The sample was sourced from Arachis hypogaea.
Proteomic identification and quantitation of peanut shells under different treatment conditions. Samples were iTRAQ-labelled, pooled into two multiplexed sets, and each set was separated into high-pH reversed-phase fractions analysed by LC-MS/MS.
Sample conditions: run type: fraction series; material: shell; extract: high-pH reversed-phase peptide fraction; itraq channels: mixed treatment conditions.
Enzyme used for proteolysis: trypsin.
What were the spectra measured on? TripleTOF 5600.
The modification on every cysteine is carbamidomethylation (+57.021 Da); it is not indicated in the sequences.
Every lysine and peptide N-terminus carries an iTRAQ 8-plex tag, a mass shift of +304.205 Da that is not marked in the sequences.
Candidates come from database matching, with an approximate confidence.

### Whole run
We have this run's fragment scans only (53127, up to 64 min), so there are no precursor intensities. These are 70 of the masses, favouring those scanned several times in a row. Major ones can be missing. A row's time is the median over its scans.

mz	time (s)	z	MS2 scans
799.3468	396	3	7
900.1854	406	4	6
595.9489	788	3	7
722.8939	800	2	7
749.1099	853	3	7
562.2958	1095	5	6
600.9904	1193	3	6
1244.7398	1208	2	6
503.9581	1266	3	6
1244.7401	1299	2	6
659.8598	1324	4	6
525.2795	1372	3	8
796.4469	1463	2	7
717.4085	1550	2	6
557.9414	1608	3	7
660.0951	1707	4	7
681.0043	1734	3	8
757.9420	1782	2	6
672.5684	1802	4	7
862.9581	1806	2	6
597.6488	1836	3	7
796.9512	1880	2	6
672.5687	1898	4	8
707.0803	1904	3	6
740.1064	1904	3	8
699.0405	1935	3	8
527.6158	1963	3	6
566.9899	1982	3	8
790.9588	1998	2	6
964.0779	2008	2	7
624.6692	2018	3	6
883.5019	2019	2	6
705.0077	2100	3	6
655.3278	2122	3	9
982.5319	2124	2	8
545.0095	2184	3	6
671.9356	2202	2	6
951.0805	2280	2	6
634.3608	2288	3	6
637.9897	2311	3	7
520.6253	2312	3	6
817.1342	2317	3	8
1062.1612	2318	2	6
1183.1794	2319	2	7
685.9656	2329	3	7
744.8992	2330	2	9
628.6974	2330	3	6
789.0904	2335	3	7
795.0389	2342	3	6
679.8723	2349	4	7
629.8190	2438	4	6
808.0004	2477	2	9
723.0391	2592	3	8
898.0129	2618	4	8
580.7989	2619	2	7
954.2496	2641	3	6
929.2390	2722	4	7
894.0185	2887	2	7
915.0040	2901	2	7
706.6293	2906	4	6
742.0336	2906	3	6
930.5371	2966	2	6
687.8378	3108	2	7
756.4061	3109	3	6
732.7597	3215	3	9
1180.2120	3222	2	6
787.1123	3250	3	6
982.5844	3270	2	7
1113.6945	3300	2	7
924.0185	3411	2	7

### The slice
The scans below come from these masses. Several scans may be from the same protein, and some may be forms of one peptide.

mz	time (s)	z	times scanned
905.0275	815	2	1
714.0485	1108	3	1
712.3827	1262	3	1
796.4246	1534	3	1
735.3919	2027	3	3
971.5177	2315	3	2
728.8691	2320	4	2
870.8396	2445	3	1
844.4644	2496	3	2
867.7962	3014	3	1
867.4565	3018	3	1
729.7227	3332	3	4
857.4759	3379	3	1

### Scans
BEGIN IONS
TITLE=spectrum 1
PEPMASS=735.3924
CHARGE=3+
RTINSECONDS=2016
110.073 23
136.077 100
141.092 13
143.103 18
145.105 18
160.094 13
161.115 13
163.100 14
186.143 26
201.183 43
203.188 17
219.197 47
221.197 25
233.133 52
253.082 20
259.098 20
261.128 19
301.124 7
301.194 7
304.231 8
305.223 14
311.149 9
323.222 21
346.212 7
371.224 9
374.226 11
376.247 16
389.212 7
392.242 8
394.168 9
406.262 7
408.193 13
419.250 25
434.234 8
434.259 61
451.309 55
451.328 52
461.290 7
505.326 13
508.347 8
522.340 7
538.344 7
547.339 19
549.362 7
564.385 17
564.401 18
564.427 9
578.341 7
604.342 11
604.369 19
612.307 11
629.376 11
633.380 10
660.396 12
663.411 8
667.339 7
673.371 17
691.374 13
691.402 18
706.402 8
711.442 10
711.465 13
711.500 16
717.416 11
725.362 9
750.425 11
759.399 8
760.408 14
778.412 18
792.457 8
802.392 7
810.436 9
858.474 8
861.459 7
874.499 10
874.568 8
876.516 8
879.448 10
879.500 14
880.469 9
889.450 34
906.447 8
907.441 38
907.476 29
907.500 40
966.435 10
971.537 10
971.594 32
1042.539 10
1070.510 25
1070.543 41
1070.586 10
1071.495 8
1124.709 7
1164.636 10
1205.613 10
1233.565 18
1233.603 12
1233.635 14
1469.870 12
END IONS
Potential peptides:
1. ELGSSEYYPYFIK (prob. 99%)
From: MI domain-containing protein (Ahy_B01g054119, A0A445ATC1)
Labelled peaks:
136.077  Imm-Y
406.262  a1
408.193  internal-PYF
434.259  b1
451.309  y1
547.339  b2
564.401  y2
604.369  b3
673.371  b4-H2O
691.402  b4
711.465  y3
760.408  b5-H2O
778.412  b5
889.450  b6-H2O
907.476  b6
971.594  y5
1042.539  a7
1070.543  b7
1205.613  a8
1233.603  b8

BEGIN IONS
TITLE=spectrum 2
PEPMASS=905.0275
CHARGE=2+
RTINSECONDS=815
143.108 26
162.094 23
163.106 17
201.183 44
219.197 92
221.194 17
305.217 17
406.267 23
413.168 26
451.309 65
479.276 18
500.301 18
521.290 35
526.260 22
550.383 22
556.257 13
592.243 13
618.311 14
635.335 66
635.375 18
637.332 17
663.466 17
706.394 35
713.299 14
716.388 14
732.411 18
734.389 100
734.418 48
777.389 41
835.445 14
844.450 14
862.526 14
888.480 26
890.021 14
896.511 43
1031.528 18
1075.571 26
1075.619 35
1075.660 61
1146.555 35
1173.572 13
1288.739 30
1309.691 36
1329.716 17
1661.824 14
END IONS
Potential peptides:
1. TDNVPAEDIVK (prob. 99%)
From: a variant or close relative of Ribulose bisphosphate carboxylase/oxygenase activase, chloroplastic (Ahy_B07g087748, A0A444YCV9)
Labelled peaks:
406.267  b1
413.168  internal-PAED
521.290  b2
550.383  y2
618.311  b3-NH3
635.335  b3
663.466  y3
716.388  b4-H2O
734.389  b4
896.511  precursor-NH3^2+
1031.528  b7
1075.619  y7
1146.555  b8
1288.739  y9

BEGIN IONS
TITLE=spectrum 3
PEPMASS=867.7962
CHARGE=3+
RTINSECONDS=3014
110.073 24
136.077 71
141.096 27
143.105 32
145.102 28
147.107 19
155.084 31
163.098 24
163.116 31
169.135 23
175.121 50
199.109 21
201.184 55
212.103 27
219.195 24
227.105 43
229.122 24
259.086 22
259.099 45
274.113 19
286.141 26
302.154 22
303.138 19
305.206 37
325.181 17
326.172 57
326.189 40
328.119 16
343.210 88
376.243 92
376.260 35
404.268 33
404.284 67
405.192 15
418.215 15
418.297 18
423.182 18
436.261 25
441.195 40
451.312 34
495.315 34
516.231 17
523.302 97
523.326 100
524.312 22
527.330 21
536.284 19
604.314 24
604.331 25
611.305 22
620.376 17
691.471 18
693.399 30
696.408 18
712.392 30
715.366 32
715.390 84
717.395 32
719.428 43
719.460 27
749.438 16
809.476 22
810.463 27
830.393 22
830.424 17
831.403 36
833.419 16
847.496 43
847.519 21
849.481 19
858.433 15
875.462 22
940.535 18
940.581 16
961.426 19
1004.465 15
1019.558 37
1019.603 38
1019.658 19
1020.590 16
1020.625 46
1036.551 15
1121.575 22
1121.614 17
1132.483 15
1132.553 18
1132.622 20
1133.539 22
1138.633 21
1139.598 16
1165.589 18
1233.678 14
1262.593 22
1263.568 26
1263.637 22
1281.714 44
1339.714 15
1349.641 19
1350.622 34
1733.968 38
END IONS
Potential peptides:
1. AFPVQFGSISPGFMN[+0.9840]GMAIPAR with an M+1 precursor (prob. 85%)
2. another sequence or form (prob. 15%)
From: Eukaryotic translation initiation factor 4G (Ahy_A06g029968, A0A445CUS7)
Labelled peaks:
175.121  y1
326.189  y3-NH3
343.210  y3
376.243  b1
495.315  a2
523.326  b2
527.330  y5
620.376  b3
715.390  y7
719.428  b4
830.424  y8
847.496  b5
1121.575  b8-NH3
1138.633  b8
1233.678  b9-H2O
1262.593  y12
1349.641  y13

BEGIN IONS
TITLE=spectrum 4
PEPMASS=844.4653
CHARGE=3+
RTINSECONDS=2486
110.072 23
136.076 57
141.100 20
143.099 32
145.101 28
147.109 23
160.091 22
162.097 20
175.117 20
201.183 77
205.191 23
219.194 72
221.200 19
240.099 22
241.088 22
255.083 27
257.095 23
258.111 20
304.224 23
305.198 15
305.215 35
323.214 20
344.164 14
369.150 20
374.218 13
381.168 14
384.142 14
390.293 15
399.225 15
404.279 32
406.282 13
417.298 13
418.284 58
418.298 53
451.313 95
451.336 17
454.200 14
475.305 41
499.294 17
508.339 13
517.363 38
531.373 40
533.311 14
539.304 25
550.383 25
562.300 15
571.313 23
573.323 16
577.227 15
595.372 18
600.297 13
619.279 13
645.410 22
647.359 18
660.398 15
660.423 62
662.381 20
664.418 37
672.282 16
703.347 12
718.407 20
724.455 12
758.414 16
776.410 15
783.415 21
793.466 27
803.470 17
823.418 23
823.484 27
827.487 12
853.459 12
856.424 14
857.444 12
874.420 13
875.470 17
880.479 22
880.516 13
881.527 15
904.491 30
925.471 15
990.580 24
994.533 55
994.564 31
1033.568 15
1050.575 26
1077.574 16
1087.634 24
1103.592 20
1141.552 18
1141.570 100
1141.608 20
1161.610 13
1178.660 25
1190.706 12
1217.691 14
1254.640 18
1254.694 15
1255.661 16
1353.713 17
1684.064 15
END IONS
Potential peptides:
1. LLEYGNM[+15.9949]LVQEQENVK (prob. 99%)
From: Ribulose bisphosphate carboxylase/oxygenase activase, chloroplastic (Ahy_B07g087748, A0A444YCV9)
Labelled peaks:
136.076  Imm-Y
418.298  b1
451.313  y1
531.373  b2
550.383  y2
660.423  b3
664.418  y3
793.466  y4
823.484  b4
880.516  b5
904.491  y5-NH3
994.564  b6
1050.575  y6
1141.570  b7
1161.610  y7-NH3
1254.694  b8
1353.713  b9

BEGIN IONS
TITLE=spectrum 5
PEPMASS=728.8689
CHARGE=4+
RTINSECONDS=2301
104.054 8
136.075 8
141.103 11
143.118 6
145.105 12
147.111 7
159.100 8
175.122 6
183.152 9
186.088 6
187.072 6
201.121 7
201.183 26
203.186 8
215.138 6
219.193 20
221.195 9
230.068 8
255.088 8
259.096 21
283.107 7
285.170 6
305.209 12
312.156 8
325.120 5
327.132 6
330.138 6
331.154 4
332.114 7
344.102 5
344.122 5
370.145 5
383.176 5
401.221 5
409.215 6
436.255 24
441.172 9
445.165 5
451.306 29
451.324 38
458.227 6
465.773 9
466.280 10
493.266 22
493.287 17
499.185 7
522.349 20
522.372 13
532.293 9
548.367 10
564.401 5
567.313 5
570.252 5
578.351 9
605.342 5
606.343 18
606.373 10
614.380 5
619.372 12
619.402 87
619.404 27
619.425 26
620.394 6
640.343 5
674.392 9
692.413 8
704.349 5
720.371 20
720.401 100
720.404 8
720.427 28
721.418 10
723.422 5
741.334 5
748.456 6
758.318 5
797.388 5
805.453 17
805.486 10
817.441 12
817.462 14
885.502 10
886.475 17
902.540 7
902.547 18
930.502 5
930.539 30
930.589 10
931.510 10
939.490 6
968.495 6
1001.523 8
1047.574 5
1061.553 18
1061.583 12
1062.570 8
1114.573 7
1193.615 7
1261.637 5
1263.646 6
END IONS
Potential peptides:
1. MGINPIMMSAGELESGNAGEPAK (prob. 99%)
From: Ribulose bisphosphate carboxylase/oxygenase activase, chloroplastic (Ahy_B07g087748, A0A444YCV9)
Labelled peaks:
104.054  Imm-M
330.138  internal-SGNA
436.255  b1
451.324  y1
493.266  b2
522.349  y2
619.404  y3
720.401  b4
748.456  y4
805.486  y5
817.462  b5
902.547  a6
930.539  b6
1047.574  y8
1061.583  b7
1261.637  b9-H2O
1263.646  y10

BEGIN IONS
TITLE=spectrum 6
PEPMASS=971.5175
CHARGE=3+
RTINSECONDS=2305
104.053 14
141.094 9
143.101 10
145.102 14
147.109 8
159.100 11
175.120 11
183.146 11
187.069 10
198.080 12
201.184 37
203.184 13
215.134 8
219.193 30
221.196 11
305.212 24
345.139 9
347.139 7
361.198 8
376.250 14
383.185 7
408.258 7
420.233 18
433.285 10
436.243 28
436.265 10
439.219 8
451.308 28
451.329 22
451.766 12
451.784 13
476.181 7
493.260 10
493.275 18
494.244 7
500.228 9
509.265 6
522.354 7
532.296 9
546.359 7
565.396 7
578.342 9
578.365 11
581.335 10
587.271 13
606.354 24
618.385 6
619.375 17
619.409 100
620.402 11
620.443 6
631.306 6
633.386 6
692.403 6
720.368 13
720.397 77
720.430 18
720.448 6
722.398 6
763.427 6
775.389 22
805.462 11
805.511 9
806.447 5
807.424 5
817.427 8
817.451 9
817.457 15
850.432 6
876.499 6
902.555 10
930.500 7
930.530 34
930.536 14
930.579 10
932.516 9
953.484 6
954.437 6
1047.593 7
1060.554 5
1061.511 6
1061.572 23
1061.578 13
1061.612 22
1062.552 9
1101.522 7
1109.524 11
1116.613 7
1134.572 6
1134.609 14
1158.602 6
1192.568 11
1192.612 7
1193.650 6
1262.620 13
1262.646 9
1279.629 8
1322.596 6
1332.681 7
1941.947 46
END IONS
The same neutral mass as scan 5, in a different charge state and at about the same time. Recurring here: scan 5's b2, b4, b5, b6, b7, y2, y3 and y8.
Potential peptides:
1. MGINPIMMSAGELESGNAGEPAK (prob. 99%)
From: Ribulose bisphosphate carboxylase/oxygenase activase, chloroplastic (Ahy_B07g087748, A0A444YCV9)
Labelled peaks:
104.053  Imm-M
305.212  cleaved tag
345.139  internal-SAGE
347.139  internal-MSAG
408.258  a1
493.275  b2
522.354  y2
578.365  a3
606.354  b3
619.409  y3
692.403  a4
720.397  b4
805.462  y5
817.427  y14^2+
817.457  b5
876.499  y6
930.536  b6
1047.593  y8
1061.578  b7
1116.613  y9-H2O
1134.609  y9
1192.612  b8
1262.620  b9-NH3
1279.629  b9
1332.681  b10-H2O

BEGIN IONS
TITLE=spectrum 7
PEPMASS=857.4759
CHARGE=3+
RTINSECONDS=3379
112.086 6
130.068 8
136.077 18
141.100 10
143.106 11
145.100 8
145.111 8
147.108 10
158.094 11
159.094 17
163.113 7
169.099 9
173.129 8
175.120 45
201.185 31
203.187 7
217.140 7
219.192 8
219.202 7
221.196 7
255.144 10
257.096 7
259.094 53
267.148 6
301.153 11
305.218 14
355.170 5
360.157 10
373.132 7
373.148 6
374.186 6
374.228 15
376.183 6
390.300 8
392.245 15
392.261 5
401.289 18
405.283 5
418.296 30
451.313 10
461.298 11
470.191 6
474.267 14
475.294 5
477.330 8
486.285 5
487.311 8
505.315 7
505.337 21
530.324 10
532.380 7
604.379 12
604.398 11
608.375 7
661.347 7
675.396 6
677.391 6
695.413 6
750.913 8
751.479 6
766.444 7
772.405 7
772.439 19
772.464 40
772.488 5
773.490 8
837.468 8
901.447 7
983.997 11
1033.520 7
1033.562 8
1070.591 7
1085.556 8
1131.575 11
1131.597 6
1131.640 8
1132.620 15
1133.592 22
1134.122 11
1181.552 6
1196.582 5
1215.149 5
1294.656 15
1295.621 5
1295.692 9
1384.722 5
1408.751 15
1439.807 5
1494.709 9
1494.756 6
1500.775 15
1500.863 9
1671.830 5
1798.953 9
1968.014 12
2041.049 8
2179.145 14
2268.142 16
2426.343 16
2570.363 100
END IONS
Potential peptides:
1. SLVFFGDVNRPFDLEELLR (prob. 99%)
From: Protein kinase domain-containing protein (Ahy_B07g087551, A0A444YCG7)
Labelled peaks:
112.086  Imm-R-NH3
158.094  y1-NH3
175.120  y1
360.157  internal-PFD
392.245  b1
401.289  y3
477.330  a2
487.311  b2-H2O
505.337  b2
530.324  y4
604.398  b3
750.913  y12^2+
751.479  b4
772.464  y6
983.997  y16^2+
1033.520  y17^2+
1070.591  b7
1085.556  b16^2+
1131.597  y9
1133.592  b17-NH3^2+
1384.722  y11-NH3
1439.807  b10
1798.953  b13
2041.049  b15
2179.145  y18

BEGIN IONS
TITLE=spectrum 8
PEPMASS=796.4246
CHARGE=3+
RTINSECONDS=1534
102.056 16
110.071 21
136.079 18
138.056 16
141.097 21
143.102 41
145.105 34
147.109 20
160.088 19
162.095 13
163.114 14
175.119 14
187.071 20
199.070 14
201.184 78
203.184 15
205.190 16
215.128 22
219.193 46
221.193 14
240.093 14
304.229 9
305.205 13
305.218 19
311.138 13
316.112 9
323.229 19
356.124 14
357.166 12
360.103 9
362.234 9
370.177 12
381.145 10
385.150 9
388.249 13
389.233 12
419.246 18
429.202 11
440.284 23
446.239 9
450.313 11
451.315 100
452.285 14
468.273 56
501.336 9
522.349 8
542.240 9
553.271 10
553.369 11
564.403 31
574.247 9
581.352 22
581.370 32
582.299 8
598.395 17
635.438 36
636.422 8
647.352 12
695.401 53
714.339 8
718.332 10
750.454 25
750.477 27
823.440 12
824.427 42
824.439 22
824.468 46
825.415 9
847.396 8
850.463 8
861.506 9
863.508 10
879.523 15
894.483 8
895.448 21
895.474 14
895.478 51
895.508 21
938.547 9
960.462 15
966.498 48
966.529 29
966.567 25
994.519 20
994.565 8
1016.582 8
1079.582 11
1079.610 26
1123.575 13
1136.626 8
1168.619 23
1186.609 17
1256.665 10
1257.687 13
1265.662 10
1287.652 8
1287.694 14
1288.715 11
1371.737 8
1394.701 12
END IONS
Potential peptides:
1. YLNEAALGEENEDAIK (prob. 99%)
From: a variant or close relative of Ribulose bisphosphate carboxylase/oxygenase activase, chloroplastic (Ahy_B07g087748, A0A444YCV9)
Labelled peaks:
102.056  Imm-E
316.112  internal-GEE
440.284  a1
451.315  y1
468.273  b1
553.369  a2
564.403  y2
581.352  b2
635.438  y3
695.401  b3
750.477  y4
824.439  b4
861.506  y5-H2O
879.523  y5
895.448  y14-NH3^2+
895.478  b5
966.529  b6
1079.610  b7
1136.626  b8
1265.662  b9
1394.701  b10

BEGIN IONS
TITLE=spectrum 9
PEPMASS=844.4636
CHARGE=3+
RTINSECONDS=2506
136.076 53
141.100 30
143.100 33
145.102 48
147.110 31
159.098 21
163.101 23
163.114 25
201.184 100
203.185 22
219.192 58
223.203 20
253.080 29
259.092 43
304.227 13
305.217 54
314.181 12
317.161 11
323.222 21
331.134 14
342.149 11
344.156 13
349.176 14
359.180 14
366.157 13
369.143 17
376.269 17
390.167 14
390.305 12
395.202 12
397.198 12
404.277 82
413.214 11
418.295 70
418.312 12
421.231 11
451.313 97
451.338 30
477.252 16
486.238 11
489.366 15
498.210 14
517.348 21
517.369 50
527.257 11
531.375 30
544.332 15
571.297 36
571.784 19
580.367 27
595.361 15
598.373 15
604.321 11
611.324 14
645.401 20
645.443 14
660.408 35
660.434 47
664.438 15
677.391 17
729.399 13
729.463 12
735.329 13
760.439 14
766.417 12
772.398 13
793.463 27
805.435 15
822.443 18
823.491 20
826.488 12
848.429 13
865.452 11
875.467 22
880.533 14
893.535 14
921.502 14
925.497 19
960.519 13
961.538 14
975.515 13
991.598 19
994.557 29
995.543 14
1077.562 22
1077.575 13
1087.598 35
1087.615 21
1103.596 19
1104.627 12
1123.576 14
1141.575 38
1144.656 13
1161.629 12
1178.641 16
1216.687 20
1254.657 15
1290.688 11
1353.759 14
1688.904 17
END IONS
Same precursor as scan 4 and at about the same time. Recurring here: scan 4's b1, b2, b3, b4, b6, b7, y1 and y4.
Potential peptides:
1. LLEYGNM[+15.9949]LVQEQENVK (prob. 99%)
From: Ribulose bisphosphate carboxylase/oxygenase activase, chloroplastic (Ahy_B07g087748, A0A444YCV9)
Labelled peaks:
136.076  Imm-Y
390.305  a1
418.295  b1
451.313  y1
531.375  b2
660.434  b3
664.438  y3
793.463  y4
823.491  b4
994.557  b6
1123.576  b7-H2O
1141.575  b7
1178.641  y7
1254.657  b8
1353.759  b9

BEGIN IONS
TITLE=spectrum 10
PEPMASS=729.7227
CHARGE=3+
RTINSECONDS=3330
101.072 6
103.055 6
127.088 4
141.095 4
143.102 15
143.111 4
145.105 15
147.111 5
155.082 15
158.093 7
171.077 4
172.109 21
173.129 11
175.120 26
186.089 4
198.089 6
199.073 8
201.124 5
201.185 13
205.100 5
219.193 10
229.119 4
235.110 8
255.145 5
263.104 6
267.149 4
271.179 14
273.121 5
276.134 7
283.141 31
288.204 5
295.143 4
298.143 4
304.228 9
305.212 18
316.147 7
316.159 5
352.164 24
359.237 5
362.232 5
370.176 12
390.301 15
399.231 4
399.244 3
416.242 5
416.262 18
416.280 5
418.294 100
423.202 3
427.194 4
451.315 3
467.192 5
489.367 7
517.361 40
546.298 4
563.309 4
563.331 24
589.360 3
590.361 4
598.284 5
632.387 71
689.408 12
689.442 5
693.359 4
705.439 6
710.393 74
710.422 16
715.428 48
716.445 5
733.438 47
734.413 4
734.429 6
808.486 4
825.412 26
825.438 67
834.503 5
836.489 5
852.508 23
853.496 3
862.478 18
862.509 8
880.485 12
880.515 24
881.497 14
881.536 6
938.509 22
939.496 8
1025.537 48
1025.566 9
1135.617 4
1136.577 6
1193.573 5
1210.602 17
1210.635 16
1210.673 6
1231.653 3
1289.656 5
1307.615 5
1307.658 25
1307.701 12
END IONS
Potential peptides:
1. LVDTFPGQSIDFFGALR (prob. 99%)
From: Ribulose bisphosphate carboxylase/oxygenase activase, chloroplastic (Ahy_B07g087748, A0A444YCV9)
Labelled peaks:
101.072  Imm-Q
127.088  internal-PG-CO
155.082  internal-PG
158.093  y1-NH3
173.129  internal-SI-CO
175.120  y1
186.089  internal-GQ
201.124  internal-SI
229.119  internal-ID
235.110  internal-DF-CO
263.104  internal-DF
267.149  internal-FF-CO
271.179  y2-NH3
273.121  internal-GQS
276.134  internal-FGA
283.141  internal-PGQ
288.204  y2
295.143  internal-FF
305.212  cleaved tag
352.164  internal-FFG
359.237  y3
390.301  a1
399.231  y4-NH3
416.262  y4
418.294  b1
423.202  internal-FFGA
467.192  internal-DFFG
489.367  a2
517.361  b2
546.298  y5-NH3
563.331  y5
598.284  internal-PGQSID
632.387  b3
693.359  y6-NH3
705.439  a4
710.393  y6
715.428  b4-H2O
733.438  b4
825.438  y7
852.508  a5
862.509  b5-H2O
880.515  b5
938.509  y8
1025.537  y9
1136.577  y10-NH3
1193.573  y11-NH3
1210.635  y11
1231.653  b9-H2O
1289.656  y12-H2O
1307.658  y12

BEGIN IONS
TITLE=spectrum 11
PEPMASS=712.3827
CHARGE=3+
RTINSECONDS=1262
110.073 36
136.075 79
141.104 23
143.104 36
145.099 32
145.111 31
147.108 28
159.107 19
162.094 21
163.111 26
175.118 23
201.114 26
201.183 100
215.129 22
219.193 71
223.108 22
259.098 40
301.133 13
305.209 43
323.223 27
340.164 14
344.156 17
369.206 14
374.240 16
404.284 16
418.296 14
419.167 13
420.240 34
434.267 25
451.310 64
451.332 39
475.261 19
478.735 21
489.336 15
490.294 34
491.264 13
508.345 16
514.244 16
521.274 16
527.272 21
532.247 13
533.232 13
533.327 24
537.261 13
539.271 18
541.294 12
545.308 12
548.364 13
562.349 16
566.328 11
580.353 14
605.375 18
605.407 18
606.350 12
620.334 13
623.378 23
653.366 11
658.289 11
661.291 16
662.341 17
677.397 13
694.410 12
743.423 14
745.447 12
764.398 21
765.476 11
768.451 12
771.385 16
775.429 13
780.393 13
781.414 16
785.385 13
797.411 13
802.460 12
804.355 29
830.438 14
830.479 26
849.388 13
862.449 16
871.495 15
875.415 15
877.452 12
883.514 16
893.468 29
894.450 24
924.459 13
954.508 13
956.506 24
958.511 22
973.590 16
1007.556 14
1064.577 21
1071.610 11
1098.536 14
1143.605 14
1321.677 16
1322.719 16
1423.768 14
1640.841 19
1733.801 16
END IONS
Potential peptides:
1. SM[+15.9949]LQNLGLQSYEK (prob. 99%)
From: SAM domain-containing protein (Ahy_B10g104062, A0A444X4N2)
Labelled peaks:
136.075  Imm-Y
305.209  cleaved tag
451.310  y1
521.274  b2-H2O
539.271  b2
562.349  y2-H2O
580.353  y2
743.423  y3
877.452  b5-NH3
894.450  b5
958.511  y5
1007.556  b6
1064.577  b7
1071.610  y6

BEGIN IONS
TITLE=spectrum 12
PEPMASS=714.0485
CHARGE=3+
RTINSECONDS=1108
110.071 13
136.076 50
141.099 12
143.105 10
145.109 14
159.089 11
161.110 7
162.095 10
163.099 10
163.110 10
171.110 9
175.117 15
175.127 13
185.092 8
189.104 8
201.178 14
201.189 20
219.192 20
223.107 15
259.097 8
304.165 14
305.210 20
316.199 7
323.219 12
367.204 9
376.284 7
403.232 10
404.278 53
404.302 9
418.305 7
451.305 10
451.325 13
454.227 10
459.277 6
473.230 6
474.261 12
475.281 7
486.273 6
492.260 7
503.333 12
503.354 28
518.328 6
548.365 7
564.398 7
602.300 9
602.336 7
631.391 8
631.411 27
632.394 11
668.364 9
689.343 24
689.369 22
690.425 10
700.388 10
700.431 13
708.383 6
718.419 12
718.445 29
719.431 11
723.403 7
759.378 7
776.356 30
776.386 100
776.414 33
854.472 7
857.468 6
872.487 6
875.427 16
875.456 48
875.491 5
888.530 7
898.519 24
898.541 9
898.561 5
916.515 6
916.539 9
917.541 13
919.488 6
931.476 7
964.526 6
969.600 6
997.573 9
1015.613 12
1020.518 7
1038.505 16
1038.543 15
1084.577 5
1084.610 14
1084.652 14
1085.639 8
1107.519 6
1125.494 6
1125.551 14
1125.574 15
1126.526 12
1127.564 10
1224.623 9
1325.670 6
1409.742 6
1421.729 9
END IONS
Potential peptides:
1. VVQSPTVSYVSSQAVER (prob. 99%)
From: Eukaryotic translation initiation factor 4G (Ahy_A06g029968, A0A445CUS7)
Labelled peaks:
136.076  Imm-Y
175.117  y1
185.092  internal-SP
304.165  y2
376.284  a1
403.232  y3
404.278  b1
474.261  y4
503.354  b2
602.336  y5
631.411  b3
689.369  y6
700.431  b4-H2O
708.383  precursor-NH3^3+
718.445  b4
759.378  y7-NH3
776.386  y7
875.456  y8
898.541  b6-H2O
916.539  b6
1015.613  b7
1020.518  y9-H2O
1038.505  y9
1084.610  b8-H2O
1125.551  y10
1224.623  y11
1325.670  y12

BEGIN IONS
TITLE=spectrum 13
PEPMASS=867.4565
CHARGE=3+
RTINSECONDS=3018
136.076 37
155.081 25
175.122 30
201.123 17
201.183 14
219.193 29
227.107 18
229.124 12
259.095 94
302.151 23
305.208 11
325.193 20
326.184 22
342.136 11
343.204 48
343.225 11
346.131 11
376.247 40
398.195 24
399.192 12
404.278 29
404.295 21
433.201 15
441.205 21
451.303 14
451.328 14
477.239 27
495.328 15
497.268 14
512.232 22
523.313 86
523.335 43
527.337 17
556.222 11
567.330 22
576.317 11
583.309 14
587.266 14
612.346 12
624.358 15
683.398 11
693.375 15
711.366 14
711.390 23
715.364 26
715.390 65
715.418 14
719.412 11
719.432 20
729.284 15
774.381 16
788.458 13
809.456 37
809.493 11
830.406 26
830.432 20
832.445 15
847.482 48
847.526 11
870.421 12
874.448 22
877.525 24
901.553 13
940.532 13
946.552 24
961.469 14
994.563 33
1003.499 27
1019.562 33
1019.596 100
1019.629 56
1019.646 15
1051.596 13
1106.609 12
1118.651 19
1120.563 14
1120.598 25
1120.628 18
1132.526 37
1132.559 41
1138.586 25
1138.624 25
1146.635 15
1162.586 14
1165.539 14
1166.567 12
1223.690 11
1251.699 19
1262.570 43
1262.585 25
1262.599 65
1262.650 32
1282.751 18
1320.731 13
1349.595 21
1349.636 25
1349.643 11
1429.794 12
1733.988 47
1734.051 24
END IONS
Potential peptides:
1. AFPVQFGSISPGFMN[+0.9840]GMAIPAR (prob. 99%)
From: Eukaryotic translation initiation factor 4G (Ahy_A06g029968, A0A445CUS7)
Labelled peaks:
175.122  y1
302.151  internal-PGF
326.184  y3-NH3
343.204  y3
376.247  b1
495.328  a2
523.313  b2
527.337  y5
715.390  y7
719.432  b4
830.406  y8
847.482  b5
961.469  y9
994.563  b6
1051.596  b7
1120.598  b8-H2O
1138.624  b8
1165.539  y11
1251.699  b9
1262.599  y12
1320.731  b10-H2O
1349.636  y13

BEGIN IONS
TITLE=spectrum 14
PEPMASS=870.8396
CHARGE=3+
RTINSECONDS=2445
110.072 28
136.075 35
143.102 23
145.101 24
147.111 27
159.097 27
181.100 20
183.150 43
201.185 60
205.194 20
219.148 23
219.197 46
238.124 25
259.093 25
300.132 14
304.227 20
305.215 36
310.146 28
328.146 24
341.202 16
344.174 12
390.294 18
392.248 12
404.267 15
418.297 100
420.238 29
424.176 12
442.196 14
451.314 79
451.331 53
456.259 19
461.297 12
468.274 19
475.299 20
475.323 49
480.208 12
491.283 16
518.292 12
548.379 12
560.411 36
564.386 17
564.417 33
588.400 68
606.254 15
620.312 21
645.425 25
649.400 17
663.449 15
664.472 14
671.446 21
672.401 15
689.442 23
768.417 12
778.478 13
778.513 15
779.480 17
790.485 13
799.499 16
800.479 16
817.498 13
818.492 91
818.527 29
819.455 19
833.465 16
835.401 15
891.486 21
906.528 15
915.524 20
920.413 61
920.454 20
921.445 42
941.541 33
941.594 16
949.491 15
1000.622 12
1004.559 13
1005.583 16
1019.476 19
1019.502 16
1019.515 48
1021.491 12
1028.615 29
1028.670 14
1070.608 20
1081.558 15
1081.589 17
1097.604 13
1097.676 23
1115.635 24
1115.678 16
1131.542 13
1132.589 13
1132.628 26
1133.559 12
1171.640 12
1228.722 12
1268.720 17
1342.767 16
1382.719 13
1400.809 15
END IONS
Potential peptides:
1. LGITEPISLGGPTEYDVIK (prob. 99%)
From: polynucleotide adenylyltransferase (Ahy_B03g062427, A0A444ZUC6)
Labelled peaks:
136.075  Imm-Y
390.294  a1
418.297  b1
451.314  y1
475.323  b2
560.411  a3
588.400  b3
671.446  b4-H2O
689.442  b4
800.479  b5-H2O
818.492  b5
1028.615  b7
1070.608  y6
1115.678  b8
1171.640  y7
1228.722  b9
1268.720  y8
1342.767  b11

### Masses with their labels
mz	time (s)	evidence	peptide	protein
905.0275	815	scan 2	TDNVPAEDIVK	a variant or close relative of Ribulose bisphosphate carboxylase/oxygenase activase, chloroplastic (A0A444YCV9)
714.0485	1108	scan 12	VVQSPTVSYVSSQAVER	Eukaryotic translation initiation factor 4G (A0A445CUS7)
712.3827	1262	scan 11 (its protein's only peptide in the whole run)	SM[+15.9949]LQNLGLQSYEK	SAM domain-containing protein (A0A444X4N2) (rests on one peptide)
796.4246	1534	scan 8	YLNEAALGEENEDAIK	a variant or close relative of Ribulose bisphosphate carboxylase/oxygenase activase, chloroplastic (A0A444YCV9)
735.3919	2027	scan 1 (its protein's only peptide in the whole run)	ELGSSEYYPYFIK	MI domain-containing protein (A0A445ATC1) (rests on one peptide)
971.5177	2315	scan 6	MGINPIMMSAGELESGNAGEPAK	Ribulose bisphosphate carboxylase/oxygenase activase, chloroplastic (A0A444YCV9)
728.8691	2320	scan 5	MGINPIMMSAGELESGNAGEPAK	Ribulose bisphosphate carboxylase/oxygenase activase, chloroplastic (A0A444YCV9)
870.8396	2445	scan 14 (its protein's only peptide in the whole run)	LGITEPISLGGPTEYDVIK	polynucleotide adenylyltransferase (A0A444ZUC6) (rests on one peptide)
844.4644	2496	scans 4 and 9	LLEYGNM[+15.9949]LVQEQENVK	Ribulose bisphosphate carboxylase/oxygenase activase, chloroplastic (A0A444YCV9)
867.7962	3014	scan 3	AFPVQFGSISPGFMN[+0.9840]GMAIPAR with an M+1 precursor	Eukaryotic translation initiation factor 4G (A0A445CUS7)
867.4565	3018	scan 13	AFPVQFGSISPGFMN[+0.9840]GMAIPAR	Eukaryotic translation initiation factor 4G (A0A445CUS7)
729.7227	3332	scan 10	LVDTFPGQSIDFFGALR	Ribulose bisphosphate carboxylase/oxygenase activase, chloroplastic (A0A444YCV9)
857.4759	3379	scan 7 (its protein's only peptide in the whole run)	SLVFFGDVNRPFDLEELLR	Protein kinase domain-containing protein (A0A444YCG7) (rests on one peptide)

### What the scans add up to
- Scans 2, 4, 5, 6, 8, 9 and 10: 5 peptides of Ribulose bisphosphate carboxylase/oxygenase activase, chloroplastic (Ahy_B07g087748, A0A444YCV9) or of its close relatives.
- Scans 3, 12 and 13: 2 peptides of Eukaryotic translation initiation factor 4G (Ahy_A06g029968, A0A445CUS7). These scans cover residues 151-172 and 638-654 of its 1774 residues.